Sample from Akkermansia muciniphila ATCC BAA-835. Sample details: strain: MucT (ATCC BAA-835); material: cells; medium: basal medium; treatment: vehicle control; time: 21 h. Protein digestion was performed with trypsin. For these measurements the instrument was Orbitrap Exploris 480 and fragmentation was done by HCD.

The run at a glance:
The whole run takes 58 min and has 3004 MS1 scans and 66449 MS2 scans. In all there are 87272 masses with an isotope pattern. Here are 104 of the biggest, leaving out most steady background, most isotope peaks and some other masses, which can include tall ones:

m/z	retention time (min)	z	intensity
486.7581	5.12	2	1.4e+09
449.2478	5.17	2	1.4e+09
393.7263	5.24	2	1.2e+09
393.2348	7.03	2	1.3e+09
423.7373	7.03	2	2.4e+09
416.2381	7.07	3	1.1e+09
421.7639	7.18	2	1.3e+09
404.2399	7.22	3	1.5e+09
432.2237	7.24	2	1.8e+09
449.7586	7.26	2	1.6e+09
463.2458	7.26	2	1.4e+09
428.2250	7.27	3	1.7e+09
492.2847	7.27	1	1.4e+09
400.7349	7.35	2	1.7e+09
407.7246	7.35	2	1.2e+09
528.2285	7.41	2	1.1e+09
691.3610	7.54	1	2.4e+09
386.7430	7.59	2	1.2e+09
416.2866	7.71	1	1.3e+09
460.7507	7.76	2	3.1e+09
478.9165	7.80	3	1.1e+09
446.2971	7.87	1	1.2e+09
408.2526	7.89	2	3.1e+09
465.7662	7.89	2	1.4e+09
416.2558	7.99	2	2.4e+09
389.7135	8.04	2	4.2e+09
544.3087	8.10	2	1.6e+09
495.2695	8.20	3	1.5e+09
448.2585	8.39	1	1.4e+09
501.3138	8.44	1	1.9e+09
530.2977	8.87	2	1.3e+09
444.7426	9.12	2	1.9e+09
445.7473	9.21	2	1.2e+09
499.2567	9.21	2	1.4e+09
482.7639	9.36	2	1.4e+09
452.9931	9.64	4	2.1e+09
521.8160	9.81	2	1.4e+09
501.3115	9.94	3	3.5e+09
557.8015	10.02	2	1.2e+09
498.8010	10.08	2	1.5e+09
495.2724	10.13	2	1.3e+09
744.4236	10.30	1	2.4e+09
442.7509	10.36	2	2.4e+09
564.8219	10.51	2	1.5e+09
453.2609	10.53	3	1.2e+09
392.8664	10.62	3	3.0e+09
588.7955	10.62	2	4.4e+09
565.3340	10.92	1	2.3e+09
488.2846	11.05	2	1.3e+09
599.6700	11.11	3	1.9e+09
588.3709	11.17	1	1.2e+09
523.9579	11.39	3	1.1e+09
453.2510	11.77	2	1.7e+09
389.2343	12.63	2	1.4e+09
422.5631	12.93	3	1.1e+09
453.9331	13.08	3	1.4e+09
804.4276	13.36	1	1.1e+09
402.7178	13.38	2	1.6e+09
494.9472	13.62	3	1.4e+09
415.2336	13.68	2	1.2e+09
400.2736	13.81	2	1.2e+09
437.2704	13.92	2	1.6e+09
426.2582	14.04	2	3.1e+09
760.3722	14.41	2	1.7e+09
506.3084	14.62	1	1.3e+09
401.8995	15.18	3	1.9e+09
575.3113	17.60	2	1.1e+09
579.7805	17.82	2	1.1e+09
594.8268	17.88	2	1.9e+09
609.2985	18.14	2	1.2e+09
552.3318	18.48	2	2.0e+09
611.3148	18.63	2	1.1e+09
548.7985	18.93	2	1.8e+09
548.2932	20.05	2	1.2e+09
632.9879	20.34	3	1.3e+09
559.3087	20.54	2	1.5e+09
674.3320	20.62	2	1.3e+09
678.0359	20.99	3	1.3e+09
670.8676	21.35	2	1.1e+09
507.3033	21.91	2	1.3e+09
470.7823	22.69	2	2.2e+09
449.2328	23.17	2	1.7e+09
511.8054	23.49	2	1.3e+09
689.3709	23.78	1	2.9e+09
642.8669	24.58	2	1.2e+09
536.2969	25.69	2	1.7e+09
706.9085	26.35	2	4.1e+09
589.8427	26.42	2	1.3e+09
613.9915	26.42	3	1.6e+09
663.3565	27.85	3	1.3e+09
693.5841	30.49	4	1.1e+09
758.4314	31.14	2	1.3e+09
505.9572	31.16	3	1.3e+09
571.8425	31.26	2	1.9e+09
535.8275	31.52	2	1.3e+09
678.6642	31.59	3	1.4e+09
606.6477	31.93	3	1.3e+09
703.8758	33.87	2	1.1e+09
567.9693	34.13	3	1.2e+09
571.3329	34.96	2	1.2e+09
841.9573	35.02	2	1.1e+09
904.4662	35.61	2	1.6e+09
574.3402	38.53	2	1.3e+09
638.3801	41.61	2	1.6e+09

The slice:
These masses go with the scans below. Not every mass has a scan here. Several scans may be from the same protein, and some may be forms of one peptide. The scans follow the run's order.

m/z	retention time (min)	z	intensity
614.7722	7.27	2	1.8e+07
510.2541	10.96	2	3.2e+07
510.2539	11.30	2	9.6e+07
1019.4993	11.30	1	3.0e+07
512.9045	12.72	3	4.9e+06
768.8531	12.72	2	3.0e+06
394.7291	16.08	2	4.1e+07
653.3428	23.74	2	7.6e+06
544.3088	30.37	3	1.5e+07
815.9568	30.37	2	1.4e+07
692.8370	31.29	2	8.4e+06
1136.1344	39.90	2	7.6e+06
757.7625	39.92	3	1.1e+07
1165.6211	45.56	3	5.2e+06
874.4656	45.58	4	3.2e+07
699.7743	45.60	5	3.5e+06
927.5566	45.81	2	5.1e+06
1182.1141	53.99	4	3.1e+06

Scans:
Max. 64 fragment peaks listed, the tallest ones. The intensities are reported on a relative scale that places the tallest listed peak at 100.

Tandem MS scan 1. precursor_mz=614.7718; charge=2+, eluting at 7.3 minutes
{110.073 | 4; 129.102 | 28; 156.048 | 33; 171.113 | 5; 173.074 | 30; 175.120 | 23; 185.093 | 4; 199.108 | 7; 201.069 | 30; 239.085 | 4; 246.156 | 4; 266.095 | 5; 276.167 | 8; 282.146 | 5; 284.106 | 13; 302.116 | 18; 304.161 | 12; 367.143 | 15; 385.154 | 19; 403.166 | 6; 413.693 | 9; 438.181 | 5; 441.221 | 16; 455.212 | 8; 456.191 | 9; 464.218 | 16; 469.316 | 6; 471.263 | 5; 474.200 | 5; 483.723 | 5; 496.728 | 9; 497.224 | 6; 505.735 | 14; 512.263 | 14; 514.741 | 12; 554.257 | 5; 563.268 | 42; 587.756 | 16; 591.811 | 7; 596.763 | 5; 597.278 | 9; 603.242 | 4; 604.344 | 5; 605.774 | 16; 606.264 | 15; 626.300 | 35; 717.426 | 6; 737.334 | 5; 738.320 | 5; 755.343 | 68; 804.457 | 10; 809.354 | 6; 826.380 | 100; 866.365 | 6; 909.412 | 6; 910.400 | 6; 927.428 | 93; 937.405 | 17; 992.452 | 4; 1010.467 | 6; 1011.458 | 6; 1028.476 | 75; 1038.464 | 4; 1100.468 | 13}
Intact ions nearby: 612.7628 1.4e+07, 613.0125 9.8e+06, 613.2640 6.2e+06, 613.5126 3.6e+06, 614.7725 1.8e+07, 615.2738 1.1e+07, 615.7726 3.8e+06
Marked peaks:
m/z 175.120: y1 +R
m/z 304.161: y2 +E
m/z 441.221: y3 +H
m/z 626.300: y5 +NA
m/z 755.343: y6 +E
m/z 826.380: y7 +A
m/z 413.693: y7^2
m/z 927.428: y8 +T
m/z 464.218: y8^2
m/z 1028.476: y9 +T
m/z 514.741: y9^2
m/z 563.268: y10^2 +P
m/z 201.069: b2 +CP
m/z 302.116: b3 +T
m/z 403.166: b4 +T
m/z 474.200: b5 +A
m/z 603.242: b6 +E
m/z 737.334: y6-H2O
m/z 738.320: y6-NH3
m/z 809.354: y7-NH3
m/z 909.412: y8-H2O
m/z 910.400: y8-NH3
m/z 455.212: y8-H2O^2
m/z 1010.467: y9-H2O
m/z 1011.458: y9-NH3
m/z 505.735: y9-H2O^2
m/z 554.257: y10-H2O^2
m/z 284.106: b3-H2O
m/z 385.154: b4-H2O
m/z 456.191: b5-H2O
m/z 173.074: a2
m/z 606.264: parent-NH3^2
m/z 171.113: int. PT-CO
m/z 199.108: int. PT
m/z 110.073: Imm-H
Proposed sequence: CPTTAENAHER - firm, 99%
From: Beta-ketoacyl-[acyl-carrier-protein] synthase III (fabH, B2UPJ0)

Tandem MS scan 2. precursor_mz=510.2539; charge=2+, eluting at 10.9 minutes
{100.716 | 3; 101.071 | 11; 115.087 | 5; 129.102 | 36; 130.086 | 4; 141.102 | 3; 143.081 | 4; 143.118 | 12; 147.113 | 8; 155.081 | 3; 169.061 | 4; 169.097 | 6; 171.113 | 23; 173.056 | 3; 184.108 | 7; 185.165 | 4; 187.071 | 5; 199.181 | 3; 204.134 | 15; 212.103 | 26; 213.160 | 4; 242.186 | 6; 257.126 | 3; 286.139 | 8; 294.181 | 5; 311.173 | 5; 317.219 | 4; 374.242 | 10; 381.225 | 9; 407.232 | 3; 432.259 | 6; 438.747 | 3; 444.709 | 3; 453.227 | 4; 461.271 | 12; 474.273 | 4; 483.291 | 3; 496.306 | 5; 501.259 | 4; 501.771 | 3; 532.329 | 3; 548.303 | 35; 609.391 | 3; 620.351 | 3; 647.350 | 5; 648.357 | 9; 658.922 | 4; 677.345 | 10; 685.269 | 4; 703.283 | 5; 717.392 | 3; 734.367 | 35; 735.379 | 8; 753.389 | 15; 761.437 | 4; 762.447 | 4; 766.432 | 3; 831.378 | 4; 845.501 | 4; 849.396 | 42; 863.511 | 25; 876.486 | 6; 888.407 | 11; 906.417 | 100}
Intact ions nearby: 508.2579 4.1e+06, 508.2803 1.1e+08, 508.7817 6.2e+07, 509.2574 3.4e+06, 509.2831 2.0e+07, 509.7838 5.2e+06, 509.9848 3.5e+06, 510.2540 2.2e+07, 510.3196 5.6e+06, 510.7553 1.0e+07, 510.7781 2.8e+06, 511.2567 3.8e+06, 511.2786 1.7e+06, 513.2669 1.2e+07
Marked peaks:
m/z 317.219: y3 +KAV
m/z 374.242: y4 +G
m/z 461.271: y5 +S
m/z 548.303: y6 +S
m/z 677.345: y7 +E
m/z 173.056: b2 +DG
m/z 703.283: b7
m/z 831.378: b8 +K
m/z 171.113: y2-H2O
m/z 685.269: b7-H2O
m/z 143.118: Imm-K(ac)
Proposed sequence: DGK(+42.01)ESSGKAV - good, 90%
From: Phosphatidylglycerol--prolipoprotein diacylglyceryl transferase (lgt, A0AAP8NM62)

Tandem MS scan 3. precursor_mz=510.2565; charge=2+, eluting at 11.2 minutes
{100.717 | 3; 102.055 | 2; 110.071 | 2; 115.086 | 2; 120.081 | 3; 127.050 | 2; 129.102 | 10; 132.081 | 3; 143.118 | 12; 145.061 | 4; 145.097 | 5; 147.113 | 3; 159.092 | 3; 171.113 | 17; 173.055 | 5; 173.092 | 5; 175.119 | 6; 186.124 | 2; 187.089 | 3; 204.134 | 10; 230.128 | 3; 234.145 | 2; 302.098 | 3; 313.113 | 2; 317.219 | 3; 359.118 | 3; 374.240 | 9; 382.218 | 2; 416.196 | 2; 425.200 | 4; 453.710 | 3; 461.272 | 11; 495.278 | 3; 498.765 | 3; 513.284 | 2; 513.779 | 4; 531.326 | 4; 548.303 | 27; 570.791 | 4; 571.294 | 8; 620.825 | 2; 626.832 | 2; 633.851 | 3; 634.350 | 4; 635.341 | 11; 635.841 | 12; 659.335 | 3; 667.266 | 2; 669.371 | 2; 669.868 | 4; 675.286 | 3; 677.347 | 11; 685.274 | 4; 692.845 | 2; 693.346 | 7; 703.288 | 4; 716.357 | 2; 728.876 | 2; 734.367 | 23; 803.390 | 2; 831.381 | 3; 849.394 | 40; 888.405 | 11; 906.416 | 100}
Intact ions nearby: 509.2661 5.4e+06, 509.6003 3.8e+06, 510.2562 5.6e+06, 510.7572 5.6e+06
Same precursor as scan 2 and at about the same time. Shared peaks include that scan's b2, b7, b8, y3, y4, y5, y6 and y7.
Marked peaks:
m/z 317.219: y3 +KAV
m/z 374.240: y4 +G
m/z 461.272: y5 +S
m/z 548.303: y6 +S
m/z 677.347: y7 +E
m/z 173.055: b2 +DG
m/z 703.288: b7
m/z 831.381: b8 +K
m/z 416.196: b8^2
m/z 171.113: y2-H2O
m/z 659.335: y7-H2O
m/z 685.274: b7-H2O
m/z 145.061: a2
m/z 803.390: a8
m/z 102.055: Imm-E
m/z 143.118: Imm-K(ac)
Proposed sequence: DGK(+42.01)ESSGKAV - firm, 98%
From: Phosphatidylglycerol--prolipoprotein diacylglyceryl transferase (lgt, A0AAP8NM62)

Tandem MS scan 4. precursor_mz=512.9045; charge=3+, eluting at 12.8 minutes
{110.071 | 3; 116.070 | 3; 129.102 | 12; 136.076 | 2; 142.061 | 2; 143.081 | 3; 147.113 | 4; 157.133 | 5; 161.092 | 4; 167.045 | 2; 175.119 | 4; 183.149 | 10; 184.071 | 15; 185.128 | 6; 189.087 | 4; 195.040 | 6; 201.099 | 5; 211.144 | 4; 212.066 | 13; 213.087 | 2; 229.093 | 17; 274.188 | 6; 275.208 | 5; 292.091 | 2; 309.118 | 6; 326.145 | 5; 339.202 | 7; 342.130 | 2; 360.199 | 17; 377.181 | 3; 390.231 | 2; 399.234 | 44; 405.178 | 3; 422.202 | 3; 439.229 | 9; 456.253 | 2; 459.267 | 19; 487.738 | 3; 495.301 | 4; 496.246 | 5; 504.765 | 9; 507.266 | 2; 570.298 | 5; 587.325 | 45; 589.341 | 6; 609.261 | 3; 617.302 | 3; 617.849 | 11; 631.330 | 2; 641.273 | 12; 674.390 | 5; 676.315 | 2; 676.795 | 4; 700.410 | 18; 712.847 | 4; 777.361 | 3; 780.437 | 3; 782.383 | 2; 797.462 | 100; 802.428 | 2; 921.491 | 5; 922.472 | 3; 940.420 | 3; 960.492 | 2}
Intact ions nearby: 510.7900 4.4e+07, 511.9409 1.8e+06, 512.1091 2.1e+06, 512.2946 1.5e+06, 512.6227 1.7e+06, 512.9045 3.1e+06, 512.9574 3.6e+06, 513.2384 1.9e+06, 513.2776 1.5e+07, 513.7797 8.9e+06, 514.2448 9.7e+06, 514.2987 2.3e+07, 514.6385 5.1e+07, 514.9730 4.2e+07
Marked peaks:
m/z 147.113: y1 +K
m/z 676.315: y6
m/z 777.361: y7 +T
m/z 940.420: y8 +Y
m/z 641.273: y11^2 +PDE
m/z 676.795: y12^2 +A
m/z 185.128: b2 +IA
m/z 129.102: y1-H2O
m/z 116.070: y2-NH3^2
m/z 157.133: a2
m/z 110.071: Imm-H
m/z 136.076: Imm-Y
Proposed sequence: IAAPDEYTSHM(+15.99)GTK - good, 90%
From: Beta-ketoacyl-[acyl-carrier-protein] synthase III (fabH, B2UPJ0)
Likely also present: NNPIQVGQR [z=2] - y1 175.119, b2 229.093, b3 326.145, y3 360.199, b4 439.229, y4 459.267, y5 587.325, y6 700.410, y7 797.462

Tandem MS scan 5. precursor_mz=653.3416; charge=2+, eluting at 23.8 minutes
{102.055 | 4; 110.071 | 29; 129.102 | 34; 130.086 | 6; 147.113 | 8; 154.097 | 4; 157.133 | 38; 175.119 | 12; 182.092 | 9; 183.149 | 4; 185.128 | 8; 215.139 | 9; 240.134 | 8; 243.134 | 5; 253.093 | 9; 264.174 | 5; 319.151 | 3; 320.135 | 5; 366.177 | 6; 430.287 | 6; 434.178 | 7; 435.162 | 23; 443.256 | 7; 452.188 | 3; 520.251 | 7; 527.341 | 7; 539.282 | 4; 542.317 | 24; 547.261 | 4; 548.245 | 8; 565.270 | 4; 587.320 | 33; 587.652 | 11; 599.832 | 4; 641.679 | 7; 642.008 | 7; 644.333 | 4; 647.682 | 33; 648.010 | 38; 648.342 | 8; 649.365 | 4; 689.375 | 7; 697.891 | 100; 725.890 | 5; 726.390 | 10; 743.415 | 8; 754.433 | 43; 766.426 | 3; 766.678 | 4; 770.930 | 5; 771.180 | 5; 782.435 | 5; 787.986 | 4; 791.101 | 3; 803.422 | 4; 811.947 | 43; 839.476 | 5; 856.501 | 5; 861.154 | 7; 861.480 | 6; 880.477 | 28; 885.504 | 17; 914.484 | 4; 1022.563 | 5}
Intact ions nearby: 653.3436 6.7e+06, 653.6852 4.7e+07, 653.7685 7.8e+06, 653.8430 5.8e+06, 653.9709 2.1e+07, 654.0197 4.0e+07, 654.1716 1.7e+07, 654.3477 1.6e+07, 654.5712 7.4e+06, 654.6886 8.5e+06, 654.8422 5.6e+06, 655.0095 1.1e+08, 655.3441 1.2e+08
Marked peaks:
m/z 175.119: y1 +R
m/z 430.287: y3 +RV
m/z 914.484: y7-NH3
m/z 644.333: parent-H2O^2
Proposed sequence: MTAAWVTDRVR - tentative, 40%
From: Phosphatidylglycerol--prolipoprotein diacylglyceryl transferase (lgt, A0AAP8NM62), if the peptide is right
Likely also present: QAHDIPVDNIISEPVRR [z=3] - b4 452.188, y4 527.341, b5 565.270, y6 743.415, y7 856.501

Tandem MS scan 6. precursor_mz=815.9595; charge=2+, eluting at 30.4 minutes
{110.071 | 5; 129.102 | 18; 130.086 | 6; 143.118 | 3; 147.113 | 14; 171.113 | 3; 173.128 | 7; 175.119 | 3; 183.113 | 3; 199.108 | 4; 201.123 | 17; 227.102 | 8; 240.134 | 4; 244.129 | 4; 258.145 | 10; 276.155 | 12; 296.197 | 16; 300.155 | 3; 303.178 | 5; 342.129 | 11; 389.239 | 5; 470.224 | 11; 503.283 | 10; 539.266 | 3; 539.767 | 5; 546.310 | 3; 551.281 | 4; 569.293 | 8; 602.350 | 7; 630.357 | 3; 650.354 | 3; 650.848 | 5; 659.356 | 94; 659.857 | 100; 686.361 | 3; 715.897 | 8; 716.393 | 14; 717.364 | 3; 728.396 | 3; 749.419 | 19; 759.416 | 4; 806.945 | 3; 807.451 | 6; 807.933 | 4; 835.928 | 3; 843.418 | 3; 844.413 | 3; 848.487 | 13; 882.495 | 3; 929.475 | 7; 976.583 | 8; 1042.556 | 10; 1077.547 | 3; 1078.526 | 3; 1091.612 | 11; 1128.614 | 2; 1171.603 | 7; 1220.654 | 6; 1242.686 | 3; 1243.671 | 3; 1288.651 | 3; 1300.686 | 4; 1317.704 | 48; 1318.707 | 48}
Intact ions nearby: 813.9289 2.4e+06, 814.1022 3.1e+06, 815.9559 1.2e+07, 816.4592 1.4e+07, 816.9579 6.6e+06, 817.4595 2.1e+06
Marked peaks:
m/z 147.113: y1 +K
m/z 276.155: y2 +E
m/z 389.239: y3 +I
m/z 503.283: y4 +N
m/z 602.350: y5 +V
m/z 749.419: y6 +F
m/z 848.487: y7 +V
m/z 976.583: y8 +K
m/z 1091.612: y9 +D
m/z 546.310: y9^2
m/z 1220.654: y10 +E
m/z 1317.704: y11 +P
m/z 659.356: y11^2
m/z 715.897: y12^2 +I
m/z 759.416: y13^2 +S
m/z 201.123: b2 +LS
m/z 882.495: b8
m/z 129.102: y1-H2O
m/z 130.086: y1-NH3
m/z 258.145: y2-H2O
m/z 1300.686: y11-NH3
m/z 650.354: y11-H2O^2
m/z 650.848: y11-NH3^2
m/z 183.113: b2-H2O
m/z 296.197: b3-H2O
m/z 173.128: a2
m/z 806.945: parent-H2O^2
m/z 807.451: parent-NH3^2
m/z 199.108: int. PE-CO
m/z 227.102: int. PE
m/z 244.129: int. DK
m/z 342.129: int. PED
m/z 470.224: int. PEDK
m/z 569.293: int. PEDKV
m/z 659.857: y11^2 iso1
m/z 716.393: y12^2 iso1
m/z 1318.707: y11 iso1
Proposed sequence: LSIPEDKVFVNIEK - firm, 99%
From: Beta-ketoacyl-[acyl-carrier-protein] synthase III (fabH, B2UPJ0)

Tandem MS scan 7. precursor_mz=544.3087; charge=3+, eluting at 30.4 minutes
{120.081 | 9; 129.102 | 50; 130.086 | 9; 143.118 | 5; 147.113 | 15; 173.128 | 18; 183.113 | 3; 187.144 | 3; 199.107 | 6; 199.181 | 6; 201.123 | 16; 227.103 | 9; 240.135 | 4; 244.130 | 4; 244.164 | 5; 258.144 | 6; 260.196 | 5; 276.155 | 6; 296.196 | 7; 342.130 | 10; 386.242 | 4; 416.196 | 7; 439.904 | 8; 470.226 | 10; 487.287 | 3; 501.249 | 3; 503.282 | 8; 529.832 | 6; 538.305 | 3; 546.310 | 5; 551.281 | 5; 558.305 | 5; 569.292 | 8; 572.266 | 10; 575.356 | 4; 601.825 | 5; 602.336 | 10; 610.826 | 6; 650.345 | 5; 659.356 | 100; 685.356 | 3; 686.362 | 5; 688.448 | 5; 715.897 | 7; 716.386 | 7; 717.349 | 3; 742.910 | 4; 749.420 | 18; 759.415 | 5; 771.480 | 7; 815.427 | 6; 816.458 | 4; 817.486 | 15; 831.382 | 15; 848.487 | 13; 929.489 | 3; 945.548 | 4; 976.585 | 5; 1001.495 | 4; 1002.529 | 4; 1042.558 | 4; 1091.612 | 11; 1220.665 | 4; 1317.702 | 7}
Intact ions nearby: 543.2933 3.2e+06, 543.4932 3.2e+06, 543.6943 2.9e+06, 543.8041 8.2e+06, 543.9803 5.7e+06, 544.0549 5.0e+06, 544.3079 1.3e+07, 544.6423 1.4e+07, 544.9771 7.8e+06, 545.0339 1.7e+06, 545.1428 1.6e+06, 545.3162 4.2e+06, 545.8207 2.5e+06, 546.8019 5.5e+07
The same neutral mass as scan 6, at another charge and at about the same time. Recurring here: scan 6's y8, y9, y9^2, y10, y11, y11^2, y12^2 and y13^2.
Marked peaks:
m/z 147.113: y1 +K
m/z 276.155: y2 +E
m/z 503.282: y4 +NI
m/z 749.420: y6 +FV
m/z 848.487: y7 +V
m/z 976.585: y8 +K
m/z 1091.612: y9 +D
m/z 546.310: y9^2
m/z 1220.665: y10 +E
m/z 610.826: y10^2
m/z 1317.702: y11 +P
m/z 659.356: y11^2
m/z 439.904: y11^3
m/z 715.897: y12^2 +I
m/z 759.415: y13^2 +S
m/z 201.123: b2 +LS
m/z 742.910: b13^2
m/z 129.102: y1-H2O
m/z 130.086: y1-NH3
m/z 258.144: y2-H2O
m/z 601.825: y10-H2O^2
m/z 650.345: y11-H2O^2
m/z 183.113: b2-H2O
m/z 296.196: b3-H2O
m/z 173.128: a2
m/z 538.305: parent-H2O^3
m/z 199.107: int. PE-CO
m/z 227.103: int. PE
m/z 244.130: int. DK
m/z 342.130: int. PED
m/z 470.226: int. PEDK
m/z 569.292: int. PEDKV
m/z 120.081: Imm-F
Proposed sequence: LSIPEDKVFVNIEK - firm, 99%
From: Beta-ketoacyl-[acyl-carrier-protein] synthase III (fabH, B2UPJ0)

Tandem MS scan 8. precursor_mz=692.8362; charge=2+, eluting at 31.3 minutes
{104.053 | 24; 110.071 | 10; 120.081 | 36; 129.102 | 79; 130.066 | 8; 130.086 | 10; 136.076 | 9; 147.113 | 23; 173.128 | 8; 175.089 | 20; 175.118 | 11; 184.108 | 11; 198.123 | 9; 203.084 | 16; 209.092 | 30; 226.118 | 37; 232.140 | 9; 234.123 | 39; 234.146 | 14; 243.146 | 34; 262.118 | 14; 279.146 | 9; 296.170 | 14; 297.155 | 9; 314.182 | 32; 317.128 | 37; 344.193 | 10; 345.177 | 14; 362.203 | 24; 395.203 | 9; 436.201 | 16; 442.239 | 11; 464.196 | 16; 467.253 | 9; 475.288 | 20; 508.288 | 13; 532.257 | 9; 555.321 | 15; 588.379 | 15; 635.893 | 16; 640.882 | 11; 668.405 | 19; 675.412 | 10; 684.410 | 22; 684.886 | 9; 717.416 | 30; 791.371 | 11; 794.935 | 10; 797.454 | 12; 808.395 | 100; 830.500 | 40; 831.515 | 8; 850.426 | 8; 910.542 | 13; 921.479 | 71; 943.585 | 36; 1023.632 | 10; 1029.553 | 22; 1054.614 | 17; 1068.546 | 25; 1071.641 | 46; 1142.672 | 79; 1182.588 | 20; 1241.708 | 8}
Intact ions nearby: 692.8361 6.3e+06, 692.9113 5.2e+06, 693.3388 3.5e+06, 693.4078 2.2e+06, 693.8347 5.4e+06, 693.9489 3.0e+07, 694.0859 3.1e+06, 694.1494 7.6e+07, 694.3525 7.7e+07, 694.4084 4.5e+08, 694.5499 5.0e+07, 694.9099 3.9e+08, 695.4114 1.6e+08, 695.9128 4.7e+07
Marked peaks:
m/z 175.118: y1 +R
m/z 232.140: y2 +G
m/z 395.203: y3 +Y
m/z 508.288: y4 +L
m/z 808.395: y7 +NGE
m/z 921.479: y8 +I
m/z 1068.546: y9 +F
m/z 1182.588: y10 +N
m/z 203.084: b2 +MA
m/z 317.128: b3 +N
m/z 464.196: b4 +F
m/z 791.371: y7-NH3
m/z 175.089: a2
m/z 436.201: a4
m/z 104.053: Imm-M
m/z 120.081: Imm-F
m/z 136.076: Imm-Y
Proposed sequence: MANFINGELYGR - firm, 99%
From: Phosphatidylglycerol--prolipoprotein diacylglyceryl transferase (lgt, A0AAP8NM62)
Likely also present: NKAQLIELIQSK [z=2] - y1 147.113, y2 234.146, b2 243.146, b3 314.182, y3 362.203, b4 442.239, y4 475.288, b5 555.321, b6 668.405, y6 717.416, b7 797.454, y7 830.500, y8 943.585, y9 1071.641, y10 1142.672

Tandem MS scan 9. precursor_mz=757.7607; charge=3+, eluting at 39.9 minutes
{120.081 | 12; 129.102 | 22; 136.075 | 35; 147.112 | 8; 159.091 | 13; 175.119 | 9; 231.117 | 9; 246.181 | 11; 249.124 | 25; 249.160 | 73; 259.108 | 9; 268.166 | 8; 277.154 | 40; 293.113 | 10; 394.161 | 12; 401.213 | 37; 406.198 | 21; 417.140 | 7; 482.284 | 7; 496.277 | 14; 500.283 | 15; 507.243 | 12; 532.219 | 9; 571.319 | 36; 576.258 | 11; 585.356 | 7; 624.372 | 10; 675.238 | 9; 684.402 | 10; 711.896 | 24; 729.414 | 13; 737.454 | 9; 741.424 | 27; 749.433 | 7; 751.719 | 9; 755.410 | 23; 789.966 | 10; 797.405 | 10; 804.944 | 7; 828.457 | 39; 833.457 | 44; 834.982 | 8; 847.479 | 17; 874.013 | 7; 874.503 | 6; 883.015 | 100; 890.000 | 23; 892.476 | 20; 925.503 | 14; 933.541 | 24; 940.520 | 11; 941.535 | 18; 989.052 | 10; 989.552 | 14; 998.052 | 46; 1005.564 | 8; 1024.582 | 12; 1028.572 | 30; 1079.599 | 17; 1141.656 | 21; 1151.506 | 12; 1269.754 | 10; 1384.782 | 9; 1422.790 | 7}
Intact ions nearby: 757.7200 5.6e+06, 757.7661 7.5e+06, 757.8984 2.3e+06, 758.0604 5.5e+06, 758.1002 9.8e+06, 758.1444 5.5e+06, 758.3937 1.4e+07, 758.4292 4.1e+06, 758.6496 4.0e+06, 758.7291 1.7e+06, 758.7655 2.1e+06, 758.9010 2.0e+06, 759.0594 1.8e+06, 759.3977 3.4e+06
Marked peaks:
m/z 175.119: y1 +R
m/z 401.213: y3 +PE
m/z 500.283: y4 +V
m/z 571.319: y5 +A
m/z 684.402: y6 +I
m/z 741.424: y7 +G
m/z 828.457: y8 +S
m/z 941.535: y9 +L
m/z 1028.572: y10 +S
m/z 1141.656: y11 +L
m/z 1269.754: y12 +K
m/z 1384.782: y13 +D
m/z 749.433: y14^2 +L
m/z 883.015: y17^2 +PGL
m/z 933.541: y18^2 +T
m/z 998.052: y19^2 +E
m/z 1079.599: y20^2 +Y
m/z 277.154: b2 +IY
m/z 406.198: b3 +E
m/z 507.243: b4 +T
m/z 874.013: y17-H2O^2
m/z 874.503: y17-NH3^2
m/z 989.052: y19-H2O^2
m/z 989.552: y19-NH3^2
m/z 249.160: a2
m/z 268.166: int. PGL
m/z 293.113: int. YE
m/z 394.161: int. YET
m/z 496.277: int. PGLLD
m/z 624.372: int. PGLLDK
m/z 136.075: Imm-Y
Proposed sequence: IYETPGLLDKLSLSGIAVPER - firm, 99%
From: Phosphatidylglycerol--prolipoprotein diacylglyceryl transferase (lgt, A0AAP8NM62)
Likely also present: EFDWDFIGKKIYGSPIEVK [z=3] - y1 147.112, y2 246.181, y5 585.356, y7 729.414, y8 892.476, y9 1005.564

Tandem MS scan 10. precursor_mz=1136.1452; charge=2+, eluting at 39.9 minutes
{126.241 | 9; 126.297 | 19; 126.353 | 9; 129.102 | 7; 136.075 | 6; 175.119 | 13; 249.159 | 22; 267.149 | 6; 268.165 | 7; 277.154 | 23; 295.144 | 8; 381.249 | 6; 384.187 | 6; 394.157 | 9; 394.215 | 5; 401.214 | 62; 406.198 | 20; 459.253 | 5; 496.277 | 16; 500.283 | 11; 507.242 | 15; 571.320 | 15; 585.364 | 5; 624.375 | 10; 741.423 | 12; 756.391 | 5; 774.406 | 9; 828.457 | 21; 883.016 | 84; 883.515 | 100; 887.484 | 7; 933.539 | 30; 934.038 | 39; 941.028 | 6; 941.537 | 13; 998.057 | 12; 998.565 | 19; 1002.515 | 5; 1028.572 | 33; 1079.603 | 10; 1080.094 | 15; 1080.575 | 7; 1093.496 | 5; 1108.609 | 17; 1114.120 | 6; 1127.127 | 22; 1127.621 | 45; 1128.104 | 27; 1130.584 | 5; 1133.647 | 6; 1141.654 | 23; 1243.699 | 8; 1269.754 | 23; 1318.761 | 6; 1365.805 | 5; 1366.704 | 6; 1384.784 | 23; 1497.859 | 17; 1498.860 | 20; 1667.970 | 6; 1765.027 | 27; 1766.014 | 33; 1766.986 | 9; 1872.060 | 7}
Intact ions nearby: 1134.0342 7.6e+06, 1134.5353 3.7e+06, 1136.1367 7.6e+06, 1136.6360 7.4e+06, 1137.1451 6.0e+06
The same neutral mass as scan 9, in a different charge state and at about the same time. Recurring here: that scan's y10, y11, y12, y13, y17^2, y18^2, y19^2 and y20^2.
Marked peaks:
m/z 175.119: y1 +R
m/z 401.214: y3 +PE
m/z 500.283: y4 +V
m/z 571.320: y5 +A
m/z 741.423: y7 +GI
m/z 828.457: y8 +S
m/z 941.537: y9 +L
m/z 1028.572: y10 +S
m/z 1141.654: y11 +L
m/z 1269.754: y12 +K
m/z 1384.784: y13 +D
m/z 1497.859: y14 +L
m/z 1667.970: y16 +GL
m/z 1765.027: y17 +P
m/z 883.016: y17^2
m/z 933.539: y18^2 +T
m/z 998.057: y19^2 +E
m/z 1079.603: y20^2 +Y
m/z 277.154: b2 +IY
m/z 406.198: b3 +E
m/z 507.242: b4 +T
m/z 774.406: b7 +PGL
m/z 887.484: b8 +L
m/z 1002.515: b9 +D
m/z 1243.699: b11 +KL
m/z 384.187: y3-NH3
m/z 756.391: b7-H2O
m/z 249.159: a2
m/z 1127.127: parent-H2O^2
m/z 1127.621: parent-NH3^2
m/z 268.165: int. PGL
m/z 381.249: int. PGLL
m/z 496.277: int. PGLLD
m/z 624.375: int. PGLLDK
m/z 136.075: Imm-Y
m/z 883.515: y17^2 iso1
m/z 934.038: y18^2 iso1
m/z 998.565: y19^2 iso1
m/z 1498.860: y14 iso1
Proposed sequence: IYETPGLLDKLSLSGIAVPER - good, 90%
From: Phosphatidylglycerol--prolipoprotein diacylglyceryl transferase (lgt, A0AAP8NM62)

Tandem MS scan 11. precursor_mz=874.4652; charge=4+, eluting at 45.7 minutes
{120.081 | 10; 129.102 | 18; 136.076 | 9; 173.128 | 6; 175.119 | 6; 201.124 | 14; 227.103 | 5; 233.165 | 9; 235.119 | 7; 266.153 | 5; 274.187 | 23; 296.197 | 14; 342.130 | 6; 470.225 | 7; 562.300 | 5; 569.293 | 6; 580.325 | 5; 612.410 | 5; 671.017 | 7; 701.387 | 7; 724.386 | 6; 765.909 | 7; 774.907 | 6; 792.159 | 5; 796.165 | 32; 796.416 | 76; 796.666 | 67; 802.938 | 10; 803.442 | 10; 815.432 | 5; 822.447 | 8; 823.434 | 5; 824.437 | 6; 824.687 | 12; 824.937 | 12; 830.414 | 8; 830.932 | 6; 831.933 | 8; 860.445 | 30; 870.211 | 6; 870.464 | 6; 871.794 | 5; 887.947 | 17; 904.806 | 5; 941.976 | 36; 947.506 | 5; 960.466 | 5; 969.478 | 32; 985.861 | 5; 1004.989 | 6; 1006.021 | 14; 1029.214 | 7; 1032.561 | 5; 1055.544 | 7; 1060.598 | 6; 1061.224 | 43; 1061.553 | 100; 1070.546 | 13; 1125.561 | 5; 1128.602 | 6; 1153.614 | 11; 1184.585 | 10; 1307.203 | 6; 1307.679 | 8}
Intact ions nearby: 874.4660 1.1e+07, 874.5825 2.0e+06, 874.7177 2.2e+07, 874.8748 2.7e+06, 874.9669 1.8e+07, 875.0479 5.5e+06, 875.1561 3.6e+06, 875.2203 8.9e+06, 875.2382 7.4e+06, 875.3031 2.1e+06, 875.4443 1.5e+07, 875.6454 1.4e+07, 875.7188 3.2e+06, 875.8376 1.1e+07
Marked peaks:
m/z 175.119: y1 +R
m/z 266.153: y4^2 +EAR
m/z 724.386: y14^2
m/z 774.907: y15^2 +T
m/z 831.933: y16^2 +N
m/z 860.445: y17^2 +G
m/z 941.976: y18^2 +Y
m/z 1006.021: y19^2 +K
m/z 671.017: y19^3
m/z 1070.546: y20^2 +E
m/z 871.794: y24^3
m/z 904.806: y25^3 +V
m/z 947.506: y26^3 +K
m/z 985.861: y27^3 +D
m/z 1061.224: y29^3 +PE
m/z 796.165: y29^4
m/z 824.437: y30^4 +I
m/z 201.124: b2 +LS
m/z 1055.544: b30^3
m/z 765.909: y15-H2O^2
m/z 296.197: b3-H2O
m/z 1307.203: b25-H2O^2
m/z 1307.679: b25-NH3^2
m/z 173.128: a2
m/z 870.211: parent-NH3^4
m/z 227.103: int. PE
m/z 342.130: int. PED
m/z 470.225: int. PEDK
m/z 569.293: int. PEDKV
m/z 120.081: Imm-F
m/z 136.076: Imm-Y
m/z 796.416: y29^4 iso1
m/z 796.666: y29^4 iso2
m/z 824.687: y30^4 iso1
m/z 824.937: y30^4 iso2
m/z 870.464: parent-NH3^4 iso1
m/z 1061.553: y29^3 iso1
Proposed sequence: LSIPEDKVFVNIEKYGNTSAAAVAIAFDEARR - firm, 99%
From: Beta-ketoacyl-[acyl-carrier-protein] synthase III (fabH, B2UPJ0)

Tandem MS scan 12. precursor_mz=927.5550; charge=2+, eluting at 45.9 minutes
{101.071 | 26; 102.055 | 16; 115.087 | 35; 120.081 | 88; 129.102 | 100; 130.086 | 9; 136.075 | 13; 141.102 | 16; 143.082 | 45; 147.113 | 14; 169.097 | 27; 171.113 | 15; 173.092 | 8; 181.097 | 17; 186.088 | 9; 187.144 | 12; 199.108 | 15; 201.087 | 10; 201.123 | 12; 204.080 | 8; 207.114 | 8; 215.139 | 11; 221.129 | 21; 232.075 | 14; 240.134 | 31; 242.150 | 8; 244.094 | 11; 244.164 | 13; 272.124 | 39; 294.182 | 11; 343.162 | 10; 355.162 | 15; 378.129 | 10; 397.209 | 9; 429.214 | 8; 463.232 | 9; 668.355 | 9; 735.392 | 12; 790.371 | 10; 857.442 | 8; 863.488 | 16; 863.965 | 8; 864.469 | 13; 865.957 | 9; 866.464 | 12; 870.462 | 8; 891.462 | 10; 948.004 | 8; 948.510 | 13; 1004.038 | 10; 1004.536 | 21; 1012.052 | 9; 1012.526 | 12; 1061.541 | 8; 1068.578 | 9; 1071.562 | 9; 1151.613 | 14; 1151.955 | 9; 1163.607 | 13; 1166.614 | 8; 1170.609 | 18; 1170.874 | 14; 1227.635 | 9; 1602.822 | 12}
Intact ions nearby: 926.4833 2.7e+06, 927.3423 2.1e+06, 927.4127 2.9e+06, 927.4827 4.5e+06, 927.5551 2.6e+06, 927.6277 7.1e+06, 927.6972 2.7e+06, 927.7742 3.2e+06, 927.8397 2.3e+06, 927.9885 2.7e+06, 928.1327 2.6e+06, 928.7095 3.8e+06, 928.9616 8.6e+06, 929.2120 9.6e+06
Marked peaks: none
Proposed sequence: no peptide assigned

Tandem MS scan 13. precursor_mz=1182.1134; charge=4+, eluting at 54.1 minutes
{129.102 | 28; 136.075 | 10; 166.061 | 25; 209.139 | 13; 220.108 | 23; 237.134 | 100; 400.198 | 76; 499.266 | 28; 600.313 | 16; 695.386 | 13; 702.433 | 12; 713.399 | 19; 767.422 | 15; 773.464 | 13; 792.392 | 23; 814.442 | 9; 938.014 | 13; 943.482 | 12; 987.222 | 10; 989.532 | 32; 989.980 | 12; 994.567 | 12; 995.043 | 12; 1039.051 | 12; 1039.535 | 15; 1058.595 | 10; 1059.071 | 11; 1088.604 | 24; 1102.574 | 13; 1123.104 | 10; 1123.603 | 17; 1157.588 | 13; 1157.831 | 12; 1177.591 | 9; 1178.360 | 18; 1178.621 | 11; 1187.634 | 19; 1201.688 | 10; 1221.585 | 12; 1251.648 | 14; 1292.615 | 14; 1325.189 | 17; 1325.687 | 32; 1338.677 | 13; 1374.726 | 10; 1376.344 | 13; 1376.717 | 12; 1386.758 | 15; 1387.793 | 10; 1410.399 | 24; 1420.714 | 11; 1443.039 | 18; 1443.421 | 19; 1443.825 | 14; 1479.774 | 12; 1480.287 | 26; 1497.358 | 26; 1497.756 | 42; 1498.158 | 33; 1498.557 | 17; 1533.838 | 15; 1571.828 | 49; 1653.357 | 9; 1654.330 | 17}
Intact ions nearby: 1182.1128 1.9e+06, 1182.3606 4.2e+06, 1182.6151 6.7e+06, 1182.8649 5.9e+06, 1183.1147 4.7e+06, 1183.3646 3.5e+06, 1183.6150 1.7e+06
Marked peaks: none
Proposed sequence: none found

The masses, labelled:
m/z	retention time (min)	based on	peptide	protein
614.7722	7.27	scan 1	CPTTAENAHER	fabH
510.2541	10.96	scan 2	DGK(+42.01)ESSGKAV	lgt
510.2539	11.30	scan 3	DGK(+42.01)ESSGKAV	lgt
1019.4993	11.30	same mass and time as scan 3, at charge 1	DGK(+42.01)ESSGKAV	lgt
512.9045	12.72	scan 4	IAAPDEYTSHM(+15.99)GTK	fabH
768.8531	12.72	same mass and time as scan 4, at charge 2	IAAPDEYTSHM(+15.99)GTK	fabH
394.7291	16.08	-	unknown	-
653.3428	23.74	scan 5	MTAAWVTDRVR (only a guess)	lgt, if the peptide is right
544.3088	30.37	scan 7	LSIPEDKVFVNIEK	fabH
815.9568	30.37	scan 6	LSIPEDKVFVNIEK	fabH
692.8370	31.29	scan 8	MANFINGELYGR	lgt
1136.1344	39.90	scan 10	IYETPGLLDKLSLSGIAVPER	lgt
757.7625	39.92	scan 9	IYETPGLLDKLSLSGIAVPER	lgt
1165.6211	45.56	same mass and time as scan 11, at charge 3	LSIPEDKVFVNIEKYGNTSAAAVAIAFDEARR	fabH
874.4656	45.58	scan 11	LSIPEDKVFVNIEKYGNTSAAAVAIAFDEARR	fabH
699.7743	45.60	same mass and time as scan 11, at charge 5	LSIPEDKVFVNIEKYGNTSAAAVAIAFDEARR	fabH
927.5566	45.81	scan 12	unknown	-
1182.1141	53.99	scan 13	unknown	-

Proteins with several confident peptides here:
- Scans 1, 4, 6, 7 and 11: 4 peptides of Beta-ketoacyl-[acyl-carrier-protein] synthase III (fabH, B2UPJ0). These scans cover residues 55-68, 213-223 and 280-311 of its 339 residues.
- Scans 2, 3, 8, 9 and 10: 3 peptides of Phosphatidylglycerol--prolipoprotein diacylglyceryl transferase (lgt, A0AAP8NM62). These scans cover residues 150-161, 191-211 and 343-352 of its 352 residues. Scan 5 may belong here too.